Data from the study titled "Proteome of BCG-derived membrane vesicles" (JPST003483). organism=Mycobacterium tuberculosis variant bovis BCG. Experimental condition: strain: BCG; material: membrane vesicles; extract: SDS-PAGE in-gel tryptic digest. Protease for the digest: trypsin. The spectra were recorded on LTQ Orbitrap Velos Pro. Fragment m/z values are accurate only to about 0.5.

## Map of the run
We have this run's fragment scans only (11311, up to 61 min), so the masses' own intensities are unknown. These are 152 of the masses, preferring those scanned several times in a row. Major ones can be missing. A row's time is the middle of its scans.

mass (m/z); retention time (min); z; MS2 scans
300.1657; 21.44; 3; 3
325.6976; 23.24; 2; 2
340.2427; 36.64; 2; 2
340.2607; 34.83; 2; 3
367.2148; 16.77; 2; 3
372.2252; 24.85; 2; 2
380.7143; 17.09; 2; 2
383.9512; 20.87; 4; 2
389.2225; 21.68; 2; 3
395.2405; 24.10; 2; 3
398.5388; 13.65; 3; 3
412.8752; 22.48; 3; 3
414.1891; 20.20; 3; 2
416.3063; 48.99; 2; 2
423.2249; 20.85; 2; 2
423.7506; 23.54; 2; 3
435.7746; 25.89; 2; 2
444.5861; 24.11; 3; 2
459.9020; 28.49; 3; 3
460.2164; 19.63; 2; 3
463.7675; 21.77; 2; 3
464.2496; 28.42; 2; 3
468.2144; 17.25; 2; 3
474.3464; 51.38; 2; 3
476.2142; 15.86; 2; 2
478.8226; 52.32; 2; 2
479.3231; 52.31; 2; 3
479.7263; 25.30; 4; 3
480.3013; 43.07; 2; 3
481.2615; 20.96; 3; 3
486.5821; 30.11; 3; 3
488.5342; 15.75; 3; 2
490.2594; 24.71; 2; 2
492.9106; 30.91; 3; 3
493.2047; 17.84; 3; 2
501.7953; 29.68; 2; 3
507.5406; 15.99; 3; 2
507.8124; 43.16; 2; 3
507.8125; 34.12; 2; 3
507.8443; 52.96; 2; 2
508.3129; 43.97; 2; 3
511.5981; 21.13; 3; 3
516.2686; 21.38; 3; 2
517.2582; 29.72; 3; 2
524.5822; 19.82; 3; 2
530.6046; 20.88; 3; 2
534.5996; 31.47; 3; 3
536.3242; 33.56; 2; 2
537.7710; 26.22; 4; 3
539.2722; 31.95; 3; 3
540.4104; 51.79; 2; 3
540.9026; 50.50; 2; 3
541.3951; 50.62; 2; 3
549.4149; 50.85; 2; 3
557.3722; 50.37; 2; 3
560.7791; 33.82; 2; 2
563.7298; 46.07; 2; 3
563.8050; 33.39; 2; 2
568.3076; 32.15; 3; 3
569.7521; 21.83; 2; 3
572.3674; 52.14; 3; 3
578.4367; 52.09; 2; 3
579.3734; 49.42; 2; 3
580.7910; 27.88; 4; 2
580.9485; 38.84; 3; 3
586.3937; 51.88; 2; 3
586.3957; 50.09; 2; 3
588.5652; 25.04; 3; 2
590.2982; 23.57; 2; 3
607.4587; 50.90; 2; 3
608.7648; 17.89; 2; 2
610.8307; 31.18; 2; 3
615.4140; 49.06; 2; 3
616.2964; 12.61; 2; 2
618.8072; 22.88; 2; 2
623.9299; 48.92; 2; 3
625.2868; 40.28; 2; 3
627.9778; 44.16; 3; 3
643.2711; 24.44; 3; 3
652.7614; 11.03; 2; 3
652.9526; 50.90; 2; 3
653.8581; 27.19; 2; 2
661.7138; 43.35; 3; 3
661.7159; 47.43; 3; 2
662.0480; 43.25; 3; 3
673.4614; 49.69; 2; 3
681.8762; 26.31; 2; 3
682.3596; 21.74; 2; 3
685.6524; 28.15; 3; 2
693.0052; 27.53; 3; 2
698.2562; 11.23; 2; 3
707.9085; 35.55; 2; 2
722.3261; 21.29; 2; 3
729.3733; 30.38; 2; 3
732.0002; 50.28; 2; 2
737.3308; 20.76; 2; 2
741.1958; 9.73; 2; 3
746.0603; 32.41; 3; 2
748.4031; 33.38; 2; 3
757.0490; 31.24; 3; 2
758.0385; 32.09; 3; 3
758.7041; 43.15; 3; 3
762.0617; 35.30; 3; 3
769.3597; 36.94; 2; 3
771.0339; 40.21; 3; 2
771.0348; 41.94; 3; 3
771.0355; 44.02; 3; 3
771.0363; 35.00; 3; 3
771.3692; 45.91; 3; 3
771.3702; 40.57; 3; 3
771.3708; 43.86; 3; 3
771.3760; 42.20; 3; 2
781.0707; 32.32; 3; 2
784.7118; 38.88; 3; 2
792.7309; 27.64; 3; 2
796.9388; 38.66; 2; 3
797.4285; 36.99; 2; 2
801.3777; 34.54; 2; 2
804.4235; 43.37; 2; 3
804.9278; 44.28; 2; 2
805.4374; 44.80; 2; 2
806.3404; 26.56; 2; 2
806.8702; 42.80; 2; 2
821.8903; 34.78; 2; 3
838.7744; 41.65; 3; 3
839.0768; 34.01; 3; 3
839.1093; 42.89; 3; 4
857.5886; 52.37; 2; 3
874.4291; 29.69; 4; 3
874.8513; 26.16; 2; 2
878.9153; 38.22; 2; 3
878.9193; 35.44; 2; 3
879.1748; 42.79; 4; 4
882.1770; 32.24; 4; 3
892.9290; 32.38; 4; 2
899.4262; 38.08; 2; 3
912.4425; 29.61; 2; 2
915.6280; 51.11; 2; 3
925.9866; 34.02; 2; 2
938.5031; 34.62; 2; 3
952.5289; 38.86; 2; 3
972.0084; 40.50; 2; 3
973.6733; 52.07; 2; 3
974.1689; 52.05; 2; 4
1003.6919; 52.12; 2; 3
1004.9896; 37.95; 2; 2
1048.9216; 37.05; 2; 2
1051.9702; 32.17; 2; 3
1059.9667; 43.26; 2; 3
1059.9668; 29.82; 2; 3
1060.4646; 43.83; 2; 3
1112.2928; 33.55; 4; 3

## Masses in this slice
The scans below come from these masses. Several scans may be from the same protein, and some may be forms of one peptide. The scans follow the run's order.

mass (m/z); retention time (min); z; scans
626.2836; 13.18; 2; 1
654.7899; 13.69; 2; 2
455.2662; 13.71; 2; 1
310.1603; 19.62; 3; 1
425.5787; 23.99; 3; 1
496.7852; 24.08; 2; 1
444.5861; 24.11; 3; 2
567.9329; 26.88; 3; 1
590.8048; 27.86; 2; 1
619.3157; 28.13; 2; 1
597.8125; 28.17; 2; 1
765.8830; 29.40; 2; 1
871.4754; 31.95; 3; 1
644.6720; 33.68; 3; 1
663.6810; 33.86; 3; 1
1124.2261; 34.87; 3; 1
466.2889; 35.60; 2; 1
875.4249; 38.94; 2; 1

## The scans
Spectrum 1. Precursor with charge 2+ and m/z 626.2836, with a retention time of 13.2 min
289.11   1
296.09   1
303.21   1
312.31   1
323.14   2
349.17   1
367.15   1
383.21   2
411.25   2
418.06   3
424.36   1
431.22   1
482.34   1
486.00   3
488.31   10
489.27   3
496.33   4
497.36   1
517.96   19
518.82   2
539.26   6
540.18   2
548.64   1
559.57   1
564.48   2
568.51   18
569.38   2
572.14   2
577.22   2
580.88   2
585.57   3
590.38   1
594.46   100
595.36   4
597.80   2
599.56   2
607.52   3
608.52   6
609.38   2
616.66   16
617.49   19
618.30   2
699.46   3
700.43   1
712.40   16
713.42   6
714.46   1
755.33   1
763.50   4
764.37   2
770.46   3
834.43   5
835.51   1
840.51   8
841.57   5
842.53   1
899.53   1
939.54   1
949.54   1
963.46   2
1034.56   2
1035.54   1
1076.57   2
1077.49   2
Interpretation: GC[+57.0215]AEAM[+15.9949]KGQGAR
Match probability: 0.99
Close rivals: n/a
Protein: Adenosylhomocysteinase (ahcY, P9WGV3)
Fragment ions:
517.96 → y10++
617.49 → prec-H2O++
488.31 → y5
834.43 → y8
763.50 → y7
1077.49 → b11
1034.56 → y10
963.46 → y9
835.51 → y8 M+1
1035.54 → y10 M+1

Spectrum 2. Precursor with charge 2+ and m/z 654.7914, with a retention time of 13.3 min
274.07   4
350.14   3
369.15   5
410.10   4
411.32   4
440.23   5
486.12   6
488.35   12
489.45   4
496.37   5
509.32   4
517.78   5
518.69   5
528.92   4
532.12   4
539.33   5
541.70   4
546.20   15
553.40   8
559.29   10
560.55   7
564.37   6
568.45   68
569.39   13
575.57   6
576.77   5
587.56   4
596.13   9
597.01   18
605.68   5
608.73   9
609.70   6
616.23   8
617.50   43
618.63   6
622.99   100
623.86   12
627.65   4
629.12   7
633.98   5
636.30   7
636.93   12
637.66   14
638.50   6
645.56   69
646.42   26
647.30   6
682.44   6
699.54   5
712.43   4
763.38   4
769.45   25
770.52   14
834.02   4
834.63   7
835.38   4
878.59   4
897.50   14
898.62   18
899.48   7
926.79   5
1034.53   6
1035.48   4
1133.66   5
Compared with scan 1, this peptide measures about 57.02 Da heavier. The peaks in common include that scan's y5, y7 and y10.
Interpretation: [+57.0215]-GC[+57.0215]AEAM[+15.9949]KGQGAR
Match probability: 0.60
Close rivals: n/a
Protein: Adenosylhomocysteinase (ahcY, P9WGV3), if the peptide is right
Fragment ions:
645.56 → prec-H2O++
546.20 → b5
488.35 → y5
1034.53 → y10
763.38 → y7
489.45 → y5 M+1

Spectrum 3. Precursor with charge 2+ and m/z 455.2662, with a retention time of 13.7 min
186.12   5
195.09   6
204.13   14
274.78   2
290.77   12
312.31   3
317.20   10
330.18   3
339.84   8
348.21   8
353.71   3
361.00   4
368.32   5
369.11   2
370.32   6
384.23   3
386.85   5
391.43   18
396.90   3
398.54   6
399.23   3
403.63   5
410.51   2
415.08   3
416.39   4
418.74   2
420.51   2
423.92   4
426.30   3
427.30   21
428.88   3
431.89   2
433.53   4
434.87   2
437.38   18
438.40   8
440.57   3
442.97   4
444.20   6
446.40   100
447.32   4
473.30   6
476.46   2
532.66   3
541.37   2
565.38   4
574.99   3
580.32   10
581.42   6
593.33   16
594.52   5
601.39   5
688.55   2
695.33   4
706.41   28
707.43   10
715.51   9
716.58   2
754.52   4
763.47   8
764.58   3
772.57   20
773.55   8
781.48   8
Interpretation: HGNKGVIGK
Match probability: 0.99
Close rivals: n/a
Protein: DNA-directed RNA polymerase subunit beta (rpoB, P9WGY9)
Fragment ions:
446.40 → prec-H2O++
706.41 → b7
772.57 → y8
437.38 → b4
593.33 → b6
204.13 → y2
707.43 → b7 M+1
317.20 → y3
715.51 → y7
763.47 → b8
773.55 → y8 M+1
195.09 → b2
473.30 → y5
601.39 → y6
186.12 → y2-H2O
594.52 → b6 M+1
416.39 → y4
565.38 → a6
399.23 → y4-NH3
764.58 → b8 M+1
716.58 → y7 M+1

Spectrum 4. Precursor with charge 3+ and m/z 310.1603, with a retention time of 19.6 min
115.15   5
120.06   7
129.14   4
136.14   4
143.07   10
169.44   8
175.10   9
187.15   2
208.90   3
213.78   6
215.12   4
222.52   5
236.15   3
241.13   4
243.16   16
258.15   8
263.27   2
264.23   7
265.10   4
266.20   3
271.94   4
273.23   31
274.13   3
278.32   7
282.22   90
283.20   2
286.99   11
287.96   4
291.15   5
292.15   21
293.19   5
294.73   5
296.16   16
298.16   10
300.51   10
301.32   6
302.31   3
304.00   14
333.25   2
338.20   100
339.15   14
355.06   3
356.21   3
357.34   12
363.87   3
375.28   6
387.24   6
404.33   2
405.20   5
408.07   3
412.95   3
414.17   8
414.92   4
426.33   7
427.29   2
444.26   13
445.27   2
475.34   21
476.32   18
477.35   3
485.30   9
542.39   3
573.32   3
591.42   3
Interpretation: TREGFYR
Match probability: 0.99
Close rivals: n/a
Protein: Isocitrate lyase (icl, P9WKK7)
Fragment ions:
338.20 → y2
296.16 → b5++
243.16 → y3++
444.26 → b4
175.10 → y1
485.30 → y3
258.15 → b2
414.17 → y6++
120.06 → Imm-F
387.24 → b3
136.14 → Imm-Y
445.27 → b4 M+1

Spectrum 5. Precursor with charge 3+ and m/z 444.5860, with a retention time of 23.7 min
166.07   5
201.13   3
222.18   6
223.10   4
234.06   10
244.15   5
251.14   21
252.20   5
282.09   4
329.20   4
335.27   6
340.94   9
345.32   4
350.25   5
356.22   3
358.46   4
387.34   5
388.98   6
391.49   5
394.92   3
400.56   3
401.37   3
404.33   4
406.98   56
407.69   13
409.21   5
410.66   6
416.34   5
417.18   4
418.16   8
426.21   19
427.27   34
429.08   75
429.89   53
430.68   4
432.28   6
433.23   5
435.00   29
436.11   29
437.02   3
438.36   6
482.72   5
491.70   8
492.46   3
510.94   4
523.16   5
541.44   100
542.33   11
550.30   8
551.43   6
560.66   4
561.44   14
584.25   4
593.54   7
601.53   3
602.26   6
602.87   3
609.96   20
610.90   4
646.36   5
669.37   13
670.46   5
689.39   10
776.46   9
Interpretation: IHVEALGGH[+57.0215]LTK
Match probability: 0.55
Close rivals: n/a
Protein: Adenosylhomocysteinase (ahcY, P9WGV3), if the peptide is right
Fragment ions:
541.44 → y10++
406.98 → y11+++
427.27 → y8++
251.14 → b2
609.96 → y11++
669.37 → y6
491.70 → y9++
550.30 → b5
670.46 → y6 M+1
350.25 → b3

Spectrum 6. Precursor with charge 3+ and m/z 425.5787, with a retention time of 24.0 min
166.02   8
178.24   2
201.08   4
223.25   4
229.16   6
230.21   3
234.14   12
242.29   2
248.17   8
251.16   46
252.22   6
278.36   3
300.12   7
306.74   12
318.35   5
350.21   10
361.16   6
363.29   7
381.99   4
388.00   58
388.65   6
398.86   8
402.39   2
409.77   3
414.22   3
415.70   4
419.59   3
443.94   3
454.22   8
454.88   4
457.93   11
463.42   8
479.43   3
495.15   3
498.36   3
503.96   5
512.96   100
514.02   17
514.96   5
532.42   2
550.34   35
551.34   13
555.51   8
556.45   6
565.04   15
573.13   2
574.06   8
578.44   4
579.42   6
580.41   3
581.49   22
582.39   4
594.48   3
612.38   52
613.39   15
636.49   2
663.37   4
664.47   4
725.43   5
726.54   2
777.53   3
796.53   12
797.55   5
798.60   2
Interpretation: IHVEALGGHLTK
Match probability: 0.99
Close rivals: n/a
Protein: Adenosylhomocysteinase (ahcY, P9WGV3)
Fragment ions:
512.96 → y10++
388.00 → y11+++
612.38 → y6
251.16 → b2
550.34 → b5
581.49 → y11++
613.39 → y6 M+1
565.04 → b11++
551.34 → b5 M+1
796.53 → y8
306.74 → y6++
234.14 → b2-NH3
457.93 → b9++
350.21 → b3
463.42 → y9++
248.17 → y2
398.86 → y8++
363.29 → y7++
797.55 → y8 M+1
725.43 → y7
663.37 → b6
777.53 → b8
498.36 → y4
726.54 → y7 M+1

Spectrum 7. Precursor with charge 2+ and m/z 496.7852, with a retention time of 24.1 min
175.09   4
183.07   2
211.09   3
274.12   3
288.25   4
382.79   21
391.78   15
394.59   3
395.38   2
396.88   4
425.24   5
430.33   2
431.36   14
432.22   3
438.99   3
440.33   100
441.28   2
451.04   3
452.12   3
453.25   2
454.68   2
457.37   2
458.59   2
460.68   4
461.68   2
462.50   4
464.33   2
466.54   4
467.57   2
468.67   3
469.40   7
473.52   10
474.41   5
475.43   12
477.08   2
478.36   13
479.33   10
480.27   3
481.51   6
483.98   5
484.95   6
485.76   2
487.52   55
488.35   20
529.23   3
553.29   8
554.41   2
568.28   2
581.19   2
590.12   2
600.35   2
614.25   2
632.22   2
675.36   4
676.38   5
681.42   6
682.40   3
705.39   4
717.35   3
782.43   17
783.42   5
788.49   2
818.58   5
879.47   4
Interpretation: IPTQQHIR
Match probability: 0.99
Close rivals: n/a
Protein: Isocitrate lyase (icl, P9WKK7)
Fragment ions:
440.33 → b4
487.52 → prec-H2O++
382.79 → y6-H2O++
782.43 → y6
391.78 → y6++
431.36 → y7-H2O++
553.29 → y4
681.42 → y5
818.58 → b7
783.42 → y6 M+1
425.24 → y3
288.25 → y2
705.39 → b6
175.09 → y1
879.47 → y7
211.09 → b2
682.40 → y5 M+1
568.28 → b5
441.28 → b4 M+1
554.41 → y4 M+1

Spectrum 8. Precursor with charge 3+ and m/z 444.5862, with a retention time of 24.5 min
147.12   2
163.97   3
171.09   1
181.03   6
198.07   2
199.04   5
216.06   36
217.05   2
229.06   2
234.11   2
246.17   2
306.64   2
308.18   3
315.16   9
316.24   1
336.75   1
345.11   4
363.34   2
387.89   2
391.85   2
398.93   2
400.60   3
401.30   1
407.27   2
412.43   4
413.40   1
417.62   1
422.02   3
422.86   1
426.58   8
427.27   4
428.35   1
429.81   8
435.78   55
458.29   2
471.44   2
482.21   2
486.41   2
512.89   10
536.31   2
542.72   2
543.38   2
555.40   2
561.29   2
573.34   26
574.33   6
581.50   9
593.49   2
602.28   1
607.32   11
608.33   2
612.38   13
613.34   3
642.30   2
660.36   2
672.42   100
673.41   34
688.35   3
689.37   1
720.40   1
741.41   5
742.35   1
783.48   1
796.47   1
Interpretation: [+57.0215]-IHVEALGGHLTK
Match probability: 0.35
Close rivals: n/a
Protein: Adenosylhomocysteinase (ahcY, P9WGV3), if the peptide is right
Fragment ions:
612.38 → y6
607.32 → b5
512.89 → y10++
581.50 → y11++
308.18 → b2
613.34 → y6 M+1
555.40 → y5
306.64 → y6++
608.33 → b5 M+1
486.41 → b9++
147.12 → y1
593.49 → b11++

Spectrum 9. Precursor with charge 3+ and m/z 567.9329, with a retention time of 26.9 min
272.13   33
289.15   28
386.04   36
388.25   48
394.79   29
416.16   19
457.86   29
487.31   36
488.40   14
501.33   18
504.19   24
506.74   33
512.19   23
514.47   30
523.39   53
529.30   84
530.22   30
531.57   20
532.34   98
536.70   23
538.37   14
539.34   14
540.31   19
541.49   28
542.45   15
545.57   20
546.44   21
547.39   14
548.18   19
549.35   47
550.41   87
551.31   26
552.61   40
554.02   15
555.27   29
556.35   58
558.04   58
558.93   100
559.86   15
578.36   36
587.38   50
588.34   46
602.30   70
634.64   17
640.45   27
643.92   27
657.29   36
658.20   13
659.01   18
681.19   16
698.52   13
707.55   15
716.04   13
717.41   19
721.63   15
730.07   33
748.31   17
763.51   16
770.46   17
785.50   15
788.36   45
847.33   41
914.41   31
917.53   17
Interpretation: SAEQIQQEWDTNPR
Match probability: 0.99
Close rivals: n/a
Protein: Isocitrate lyase (icl, P9WKK7)
Fragment ions:
529.30 → b5
602.30 → y5
523.39 → y8++
587.38 → y9++
788.36 → y6
657.29 → b6
487.31 → y4
272.13 → y2
914.41 → b8
530.22 → b5 M+1
394.79 → y6++
457.86 → b8++
643.92 → y10++
512.19 → b5-NH3
416.16 → b4
659.01 → b11++
917.53 → y7
488.40 → y4 M+1
716.04 → b12++
658.20 → b6 M+1

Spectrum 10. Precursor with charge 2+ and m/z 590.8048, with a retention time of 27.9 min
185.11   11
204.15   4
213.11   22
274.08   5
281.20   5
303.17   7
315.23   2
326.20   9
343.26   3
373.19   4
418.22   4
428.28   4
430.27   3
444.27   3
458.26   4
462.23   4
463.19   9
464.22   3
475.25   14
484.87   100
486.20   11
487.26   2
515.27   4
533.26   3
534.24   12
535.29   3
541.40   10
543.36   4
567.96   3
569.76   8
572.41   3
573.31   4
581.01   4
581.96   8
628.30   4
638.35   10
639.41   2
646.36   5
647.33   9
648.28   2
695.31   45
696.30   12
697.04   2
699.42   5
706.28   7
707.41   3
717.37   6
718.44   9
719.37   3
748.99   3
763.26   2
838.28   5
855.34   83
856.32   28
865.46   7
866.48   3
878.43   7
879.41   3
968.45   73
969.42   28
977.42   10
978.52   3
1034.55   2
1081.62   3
Interpretation: VLIC[+57.0215]GYGDVGK
Match probability: 0.99
Close rivals: n/a
Protein: Adenosylhomocysteinase (ahcY, P9WGV3)
Fragment ions:
484.87 → y9++
855.34 → y8
968.45 → y9
695.31 → y7
856.32 → y8 M+1
969.42 → y9 M+1
213.11 → b2
475.25 → y5
696.30 → y7 M+1
486.20 → b4
185.11 → a2
541.40 → y10++
977.42 → b9
638.35 → y6
326.20 → b3
878.43 → b8
303.17 → y3
706.28 → b6
838.28 → y8-NH3
543.36 → b5
515.27 → a5
204.15 → y2
428.28 → y8++
418.22 → y4
978.52 → b9 M+1
1081.62 → y10
879.41 → b8 M+1
707.41 → b6 M+1
763.26 → b7
487.26 → b4 M+1
1034.55 → b10
639.41 → y6 M+1

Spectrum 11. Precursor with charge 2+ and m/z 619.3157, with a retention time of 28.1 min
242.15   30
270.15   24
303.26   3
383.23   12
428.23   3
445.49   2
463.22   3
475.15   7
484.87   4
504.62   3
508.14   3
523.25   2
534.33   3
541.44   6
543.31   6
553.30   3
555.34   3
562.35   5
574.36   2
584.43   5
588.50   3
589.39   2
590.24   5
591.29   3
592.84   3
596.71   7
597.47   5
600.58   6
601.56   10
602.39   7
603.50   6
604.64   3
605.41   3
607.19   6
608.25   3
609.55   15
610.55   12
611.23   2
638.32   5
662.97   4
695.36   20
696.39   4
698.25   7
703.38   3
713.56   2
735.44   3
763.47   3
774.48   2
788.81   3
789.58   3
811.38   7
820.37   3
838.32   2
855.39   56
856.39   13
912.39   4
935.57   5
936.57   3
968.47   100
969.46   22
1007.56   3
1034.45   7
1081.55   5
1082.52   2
Against scan 10, this peptide measures about 57.02 Da heavier. The peaks in common include that scan's y3, y6, y7, y8, y8++, y9 and y10. Shifted by that mass: that scan's b2 to 270.15, b3 to 383.23, b4 to 543.31, b6 to 763.47, b7 to 820.37.
Interpretation: [+57.0215]-VLIC[+57.0215]GYGDVGK
Match probability: 0.85
Close rivals: n/a
Protein: Adenosylhomocysteinase (ahcY, P9WGV3)
Fragment ions:
968.47 → y9
855.39 → y8
242.15 → a2
270.15 → b2
969.46 → y9 M+1
695.36 → y7
856.39 → y8 M+1
383.23 → b3
1034.45 → b9
543.31 → b4
935.57 → b8
1081.55 → y10
638.32 → y6
696.39 → y7 M+1
735.44 → a6
428.23 → y8++
820.37 → b7
303.26 → y3
936.57 → b8 M+1
763.47 → b6
1082.52 → y10 M+1
838.32 → y8-NH3

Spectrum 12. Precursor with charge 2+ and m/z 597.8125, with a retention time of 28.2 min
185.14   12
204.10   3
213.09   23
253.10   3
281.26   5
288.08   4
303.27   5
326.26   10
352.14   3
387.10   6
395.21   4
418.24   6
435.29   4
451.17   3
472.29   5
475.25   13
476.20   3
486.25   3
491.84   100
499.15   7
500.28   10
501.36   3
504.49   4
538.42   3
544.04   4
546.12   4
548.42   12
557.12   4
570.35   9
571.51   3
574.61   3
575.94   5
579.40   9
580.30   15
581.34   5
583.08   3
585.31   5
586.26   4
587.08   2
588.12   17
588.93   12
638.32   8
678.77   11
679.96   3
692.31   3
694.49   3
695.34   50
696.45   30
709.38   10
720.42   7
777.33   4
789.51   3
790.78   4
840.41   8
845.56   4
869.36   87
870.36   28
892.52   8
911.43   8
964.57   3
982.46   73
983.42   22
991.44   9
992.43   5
Against scan 10, this peptide measures about 14.02 Da heavier. The peaks in common include that scan's b2, b3, y2, y3, y4, y5, y6 and y7. Shifted by that mass: scan 10's b4 to 500.28, b6 to 720.42, b7 to 777.33, b8 to 892.52, b9 to 991.44.
Interpretation: VLIC[+71.0371]GYGDVGK
Match probability: 0.90
Close rivals: n/a
Protein: Adenosylhomocysteinase (ahcY, P9WGV3)
Fragment ions:
491.84 → y9++
869.36 → y8
982.46 → y9
695.34 → y7
696.45 → y7 M+1
870.36 → y8 M+1
213.09 → b2
983.42 → y9 M+1
475.25 → y5
185.14 → a2
548.42 → y10++
500.28 → b4
326.26 → b3
991.44 → b9
638.32 → y6
892.52 → b8
720.42 → b6
418.24 → y4
303.27 → y3
472.29 → a4
992.43 → b9 M+1
777.33 → b7
435.29 → y8++
476.20 → y5 M+1
501.36 → b4 M+1
204.10 → y2

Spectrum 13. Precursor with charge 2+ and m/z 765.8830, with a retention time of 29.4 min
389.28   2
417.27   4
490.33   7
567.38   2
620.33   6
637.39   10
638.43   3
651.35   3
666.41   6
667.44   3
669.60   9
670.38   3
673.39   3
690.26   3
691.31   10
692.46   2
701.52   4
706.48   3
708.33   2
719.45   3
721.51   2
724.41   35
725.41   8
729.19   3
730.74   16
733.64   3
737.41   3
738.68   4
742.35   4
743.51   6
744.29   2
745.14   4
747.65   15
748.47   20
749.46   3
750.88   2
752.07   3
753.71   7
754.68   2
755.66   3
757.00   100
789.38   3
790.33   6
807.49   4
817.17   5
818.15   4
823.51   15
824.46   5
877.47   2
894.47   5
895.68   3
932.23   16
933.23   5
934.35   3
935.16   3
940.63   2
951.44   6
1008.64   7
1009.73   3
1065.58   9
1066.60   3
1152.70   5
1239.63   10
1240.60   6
Interpretation: QYSSGGGAVSFTTLR
Match probability: 0.99
Close rivals: n/a
Protein: Uncharacterized protein Rv1836c (Rv1836c, P9WLQ9)
Fragment ions:
757.00 → prec-H2O++
724.41 → y6
823.51 → y7
1239.63 → y13
637.39 → y5
691.31 → b8-NH3
1065.58 → y11
725.41 → y6 M+1
490.33 → y4
1008.64 → y10
790.33 → b9-NH3
1240.60 → y13 M+1
1152.70 → y12
824.46 → y7 M+1
807.49 → b9
789.38 → b9-H2O
1066.60 → y11 M+1
1009.73 → y10 M+1
690.26 → b8-H2O
638.43 → y5 M+1
706.48 → y6-H2O
692.46 → b8-NH3 M+1
389.28 → y3
708.33 → b8

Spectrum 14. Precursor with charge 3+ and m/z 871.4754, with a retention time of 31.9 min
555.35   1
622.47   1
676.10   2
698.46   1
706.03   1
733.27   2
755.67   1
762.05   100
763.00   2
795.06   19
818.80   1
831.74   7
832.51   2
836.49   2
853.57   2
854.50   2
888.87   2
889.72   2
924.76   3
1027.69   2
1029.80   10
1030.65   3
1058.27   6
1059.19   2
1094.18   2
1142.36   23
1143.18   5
Interpretation: TEVPAGPLADPVN[+0.9840]GQPRPAALTAALGK
Match probability: 0.80
Close rivals: TEVPAGPLADPVNGQ[+0.9840]PRPAALTAALGK (prob. 0.05)
Protein: Uncharacterized protein Rv1836c (Rv1836c, P9WLQ9)
Fragment ions (top candidate):
762.05 → y24+++
1142.36 → y24++
795.06 → y25+++
1029.80 → y21++
831.74 → y17++
1058.27 → y22++
924.76 → y19++
676.10 → y14++

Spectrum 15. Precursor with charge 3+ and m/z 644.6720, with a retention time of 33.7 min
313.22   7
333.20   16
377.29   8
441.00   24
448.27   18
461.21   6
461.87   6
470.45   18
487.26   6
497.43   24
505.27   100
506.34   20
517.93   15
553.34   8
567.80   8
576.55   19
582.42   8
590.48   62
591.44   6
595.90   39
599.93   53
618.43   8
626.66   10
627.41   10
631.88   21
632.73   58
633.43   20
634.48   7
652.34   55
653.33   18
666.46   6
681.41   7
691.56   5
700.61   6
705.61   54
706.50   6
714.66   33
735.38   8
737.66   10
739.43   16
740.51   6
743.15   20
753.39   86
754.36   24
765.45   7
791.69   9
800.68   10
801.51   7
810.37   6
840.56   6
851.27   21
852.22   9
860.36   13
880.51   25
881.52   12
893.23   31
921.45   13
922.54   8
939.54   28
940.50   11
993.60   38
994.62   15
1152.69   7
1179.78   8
Interpretation: VNVKPQVDLWTFGDTGR
Match probability: 0.99
Close rivals: n/a
Protein: Adenosylhomocysteinase (ahcY, P9WGV3)
Fragment ions:
505.27 → y5
753.39 → y7
590.48 → b10++
652.34 → y6
705.61 → b12-H2O++
993.60 → b9
714.66 → b12++
939.54 → y8
880.51 → b8
497.43 → b9++
441.00 → b8++
754.36 → y7 M+1
851.27 → b15++ or y15-H2O++
631.88 → b11-H2O++
506.34 → y5 M+1
743.15 → b13++
470.45 → y8++
653.33 → y6 M+1
448.27 → y4
333.20 → y3
994.62 → b9 M+1
517.93 → y9-H2O++
921.45 → y8-H2O
860.36 → y15++
881.52 → b8 M+1
940.50 → y8 M+1
800.68 → b14++
377.29 → y7++
735.38 → y7-H2O
1179.78 → b10
922.54 → y8-H2O M+1
765.45 → b7
313.22 → b3
810.37 → y14++
461.21 → y8-H2O++
487.26 → y5-H2O
666.46 → b6

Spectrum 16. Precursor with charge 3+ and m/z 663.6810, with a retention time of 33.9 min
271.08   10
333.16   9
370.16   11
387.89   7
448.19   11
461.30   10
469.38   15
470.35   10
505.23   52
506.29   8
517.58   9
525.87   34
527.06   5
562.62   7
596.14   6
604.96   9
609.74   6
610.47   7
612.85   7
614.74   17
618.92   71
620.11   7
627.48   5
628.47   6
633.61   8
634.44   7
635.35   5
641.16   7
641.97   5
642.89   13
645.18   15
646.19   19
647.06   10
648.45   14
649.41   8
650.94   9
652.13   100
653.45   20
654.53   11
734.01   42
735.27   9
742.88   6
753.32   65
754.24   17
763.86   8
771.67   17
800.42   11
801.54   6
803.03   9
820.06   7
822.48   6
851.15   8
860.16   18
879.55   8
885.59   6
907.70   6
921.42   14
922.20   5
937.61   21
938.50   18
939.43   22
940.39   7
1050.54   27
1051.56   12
Relative to scan 15, this peptide measures about 57.03 Da heavier. Shared peaks include scan 15's y3, y4, y5, y6, y7, y8 and y15++. Shifted by that mass, divided by the ion's charge: that scan's b3 to 370.16, b7 to 822.48, b8 to 937.61, b8++ to 469.38, b9 to 1050.54.
Interpretation: [+57.0215]-VNVKPQVDLWTFGDTGR
Match probability: 0.65
Close rivals: n/a
Protein: Adenosylhomocysteinase (ahcY, P9WGV3), if the peptide is right
Fragment ions:
652.13 → y6
618.92 → b10++
753.32 → y7
505.23 → y5
734.01 → b12-H2O++
525.87 → b9++
1050.54 → b9
939.43 → y8
937.61 → b8
860.16 → y15++
754.24 → y7 M+1
771.67 → b13++
469.38 → b8++
921.42 → y8-H2O
1051.56 → b9 M+1
370.16 → b3
448.19 → y4
271.08 → b2
735.27 → y7-H2O
333.16 → y3
506.29 → y5 M+1
879.55 → b15++
940.39 → y8 M+1
820.06 → b14-H2O++
742.88 → b12++
822.48 → b7

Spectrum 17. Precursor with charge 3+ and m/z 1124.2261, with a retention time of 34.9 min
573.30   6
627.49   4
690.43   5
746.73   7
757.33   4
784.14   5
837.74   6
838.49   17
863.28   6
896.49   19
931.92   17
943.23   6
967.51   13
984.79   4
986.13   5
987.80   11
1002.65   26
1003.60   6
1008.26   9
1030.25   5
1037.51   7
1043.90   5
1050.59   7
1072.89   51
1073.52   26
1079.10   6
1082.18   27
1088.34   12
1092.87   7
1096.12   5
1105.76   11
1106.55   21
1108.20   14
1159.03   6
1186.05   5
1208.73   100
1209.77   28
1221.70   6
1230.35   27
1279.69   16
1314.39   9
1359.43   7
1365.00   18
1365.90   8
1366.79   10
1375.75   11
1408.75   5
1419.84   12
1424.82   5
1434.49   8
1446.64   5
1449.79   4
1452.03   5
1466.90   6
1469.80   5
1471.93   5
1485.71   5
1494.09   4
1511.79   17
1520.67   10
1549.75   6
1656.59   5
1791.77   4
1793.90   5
Interpretation: LAM[+15.9949]PSSGNGDAAYLAGEAVAAASAPAGAPATAGIGAVR
Match probability: 0.60
Close rivals: n/a
Protein: Uncharacterized protein Rv1836c (Rv1836c, P9WLQ9), if the peptide is right
Fragment ions:
1208.73 → y14
1072.89 → b24-H2O++
1209.77 → y14 M+1
1082.18 → b24++
1230.35 → b28++
896.49 → b19++
1365.00 → b31++
931.92 → b20++
1279.69 → y15
967.51 → b21++
1088.34 → b12
1375.75 → y32-H2O++
1366.79 → y16
1520.67 → y35++
1314.39 → b30++
1037.51 → b23-H2O++
1471.93 → y34++
1791.77 → b19
757.33 → b8-NH3

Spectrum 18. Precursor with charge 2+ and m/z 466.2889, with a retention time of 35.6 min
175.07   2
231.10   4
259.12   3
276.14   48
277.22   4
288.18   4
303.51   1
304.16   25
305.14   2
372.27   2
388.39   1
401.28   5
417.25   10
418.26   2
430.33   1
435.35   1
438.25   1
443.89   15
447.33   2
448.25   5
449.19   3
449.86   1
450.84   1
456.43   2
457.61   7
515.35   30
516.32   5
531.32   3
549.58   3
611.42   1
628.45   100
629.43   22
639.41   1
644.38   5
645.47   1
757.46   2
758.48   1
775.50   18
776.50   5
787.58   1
Interpretation: [+57.0215]-VFLNLLR
Match probability: 0.85
Close rivals: n/a
Protein: Adenosylhomocysteinase (ahcY, P9WGV3)
Fragment ions:
628.45 → y5
276.14 → a2
515.35 → y4
304.16 → b2
629.43 → y5 M+1
775.50 → y6
417.25 → b3
644.38 → b5
516.32 → y4 M+1
776.50 → y6 M+1
401.28 → y3
288.18 → y2
531.32 → b4
175.07 → y1
418.26 → b3 M+1
645.47 → b5 M+1

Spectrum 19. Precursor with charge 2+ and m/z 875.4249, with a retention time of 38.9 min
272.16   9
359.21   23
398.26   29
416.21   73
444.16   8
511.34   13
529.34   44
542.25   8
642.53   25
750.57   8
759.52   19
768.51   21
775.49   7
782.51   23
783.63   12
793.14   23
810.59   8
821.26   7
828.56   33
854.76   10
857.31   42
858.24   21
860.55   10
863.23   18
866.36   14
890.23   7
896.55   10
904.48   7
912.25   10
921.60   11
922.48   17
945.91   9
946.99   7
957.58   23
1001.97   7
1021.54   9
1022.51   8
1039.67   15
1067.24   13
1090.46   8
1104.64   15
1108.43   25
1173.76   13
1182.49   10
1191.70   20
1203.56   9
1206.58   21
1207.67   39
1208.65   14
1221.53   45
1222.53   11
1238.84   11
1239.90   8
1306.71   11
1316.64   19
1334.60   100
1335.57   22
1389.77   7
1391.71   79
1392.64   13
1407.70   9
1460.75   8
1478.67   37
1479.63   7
Interpretation: DVQTDSFEWLIGSPR
Match probability: 0.99
Close rivals: n/a
Protein: DNA-directed RNA polymerase subunit beta (rpoB, P9WGY9)
Fragment ions:
1334.60 → b11
1391.71 → b12
416.21 → y4
1221.53 → b10
529.34 → y5
1478.67 → b13
828.56 → y7
398.26 → y4-H2O
642.53 → y6
1108.43 → b9
359.21 → y3
957.58 → y8
1335.57 → b11 M+1
768.51 → y13++
1191.70 → y10
759.52 → y13-H2O++
1316.64 → b11-H2O
922.48 → b8
1104.64 → y9
866.36 → prec-H2O++
511.34 → y5-H2O
1392.64 → b12 M+1
1222.53 → b10 M+1
1306.71 → y11
272.16 → y2
1407.70 → y12
1203.56 → b10-H2O
444.16 → b4
1090.46 → b9-H2O
1460.75 → b13-H2O
542.25 → b5-NH3
1479.63 → b13 M+1
904.48 → b8-H2O
775.49 → b7-H2O
1389.77 → y12-H2O

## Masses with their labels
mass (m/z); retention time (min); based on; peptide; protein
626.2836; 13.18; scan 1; GC[+57.0215]AEAM[+15.9949]KGQGAR; ahcY
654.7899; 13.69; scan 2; [+57.0215]-GC[+57.0215]AEAM[+15.9949]KGQGAR (uncertain); ahcY, if the peptide is right
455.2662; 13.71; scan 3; HGNKGVIGK; rpoB
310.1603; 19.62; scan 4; TREGFYR; icl
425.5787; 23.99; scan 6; IHVEALGGHLTK; ahcY
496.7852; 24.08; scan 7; IPTQQHIR; icl
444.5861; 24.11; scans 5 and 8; IHVEALGGH[+57.0215]LTK (uncertain); ahcY, if the peptide is right
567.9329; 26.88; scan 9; SAEQIQQEWDTNPR; icl
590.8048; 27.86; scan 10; VLIC[+57.0215]GYGDVGK; ahcY
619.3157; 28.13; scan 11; [+57.0215]-VLIC[+57.0215]GYGDVGK; ahcY
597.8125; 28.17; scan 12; VLIC[+71.0371]GYGDVGK; ahcY
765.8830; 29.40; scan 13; QYSSGGGAVSFTTLR; Rv1836c
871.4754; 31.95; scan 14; TEVPAGPLADPVN[+0.9840]GQPRPAALTAALGK (site uncertain); Rv1836c
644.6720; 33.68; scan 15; VNVKPQVDLWTFGDTGR; ahcY
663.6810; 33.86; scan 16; [+57.0215]-VNVKPQVDLWTFGDTGR (uncertain); ahcY, if the peptide is right
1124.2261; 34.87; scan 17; LAM[+15.9949]PSSGNGDAAYLAGEAVAAASAPAGAPATAGIGAVR (uncertain); Rv1836c, if the peptide is right
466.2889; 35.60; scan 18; [+57.0215]-VFLNLLR; ahcY
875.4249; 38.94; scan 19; DVQTDSFEWLIGSPR; rpoB

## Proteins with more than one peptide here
- Scans 1, 6, 10, 11, 12, 15 and 18: 5 peptides of Adenosylhomocysteinase (ahcY, P9WGV3). These scans cover residues 189-195, 278-300, 381-397 and 460-471 of its 495 residues. Scans 2, 5, 8 and 16 may belong here too.
- Scans 3 and 19: 2 peptides of DNA-directed RNA polymerase subunit beta (rpoB, P9WGY9). These scans cover residues 55-69 and 889-897 of its 1178 residues.
- Scans 4, 7 and 9: 3 peptides of Isocitrate lyase (icl, P9WKK7). These scans cover residues 9-22, 200-207 and 254-260 of its 428 residues.
- Scans 13 and 14: 2 peptides of Uncharacterized protein Rv1836c (Rv1836c, P9WLQ9). These scans cover residues 539-580 of its 677 residues. Scan 17 may belong here too.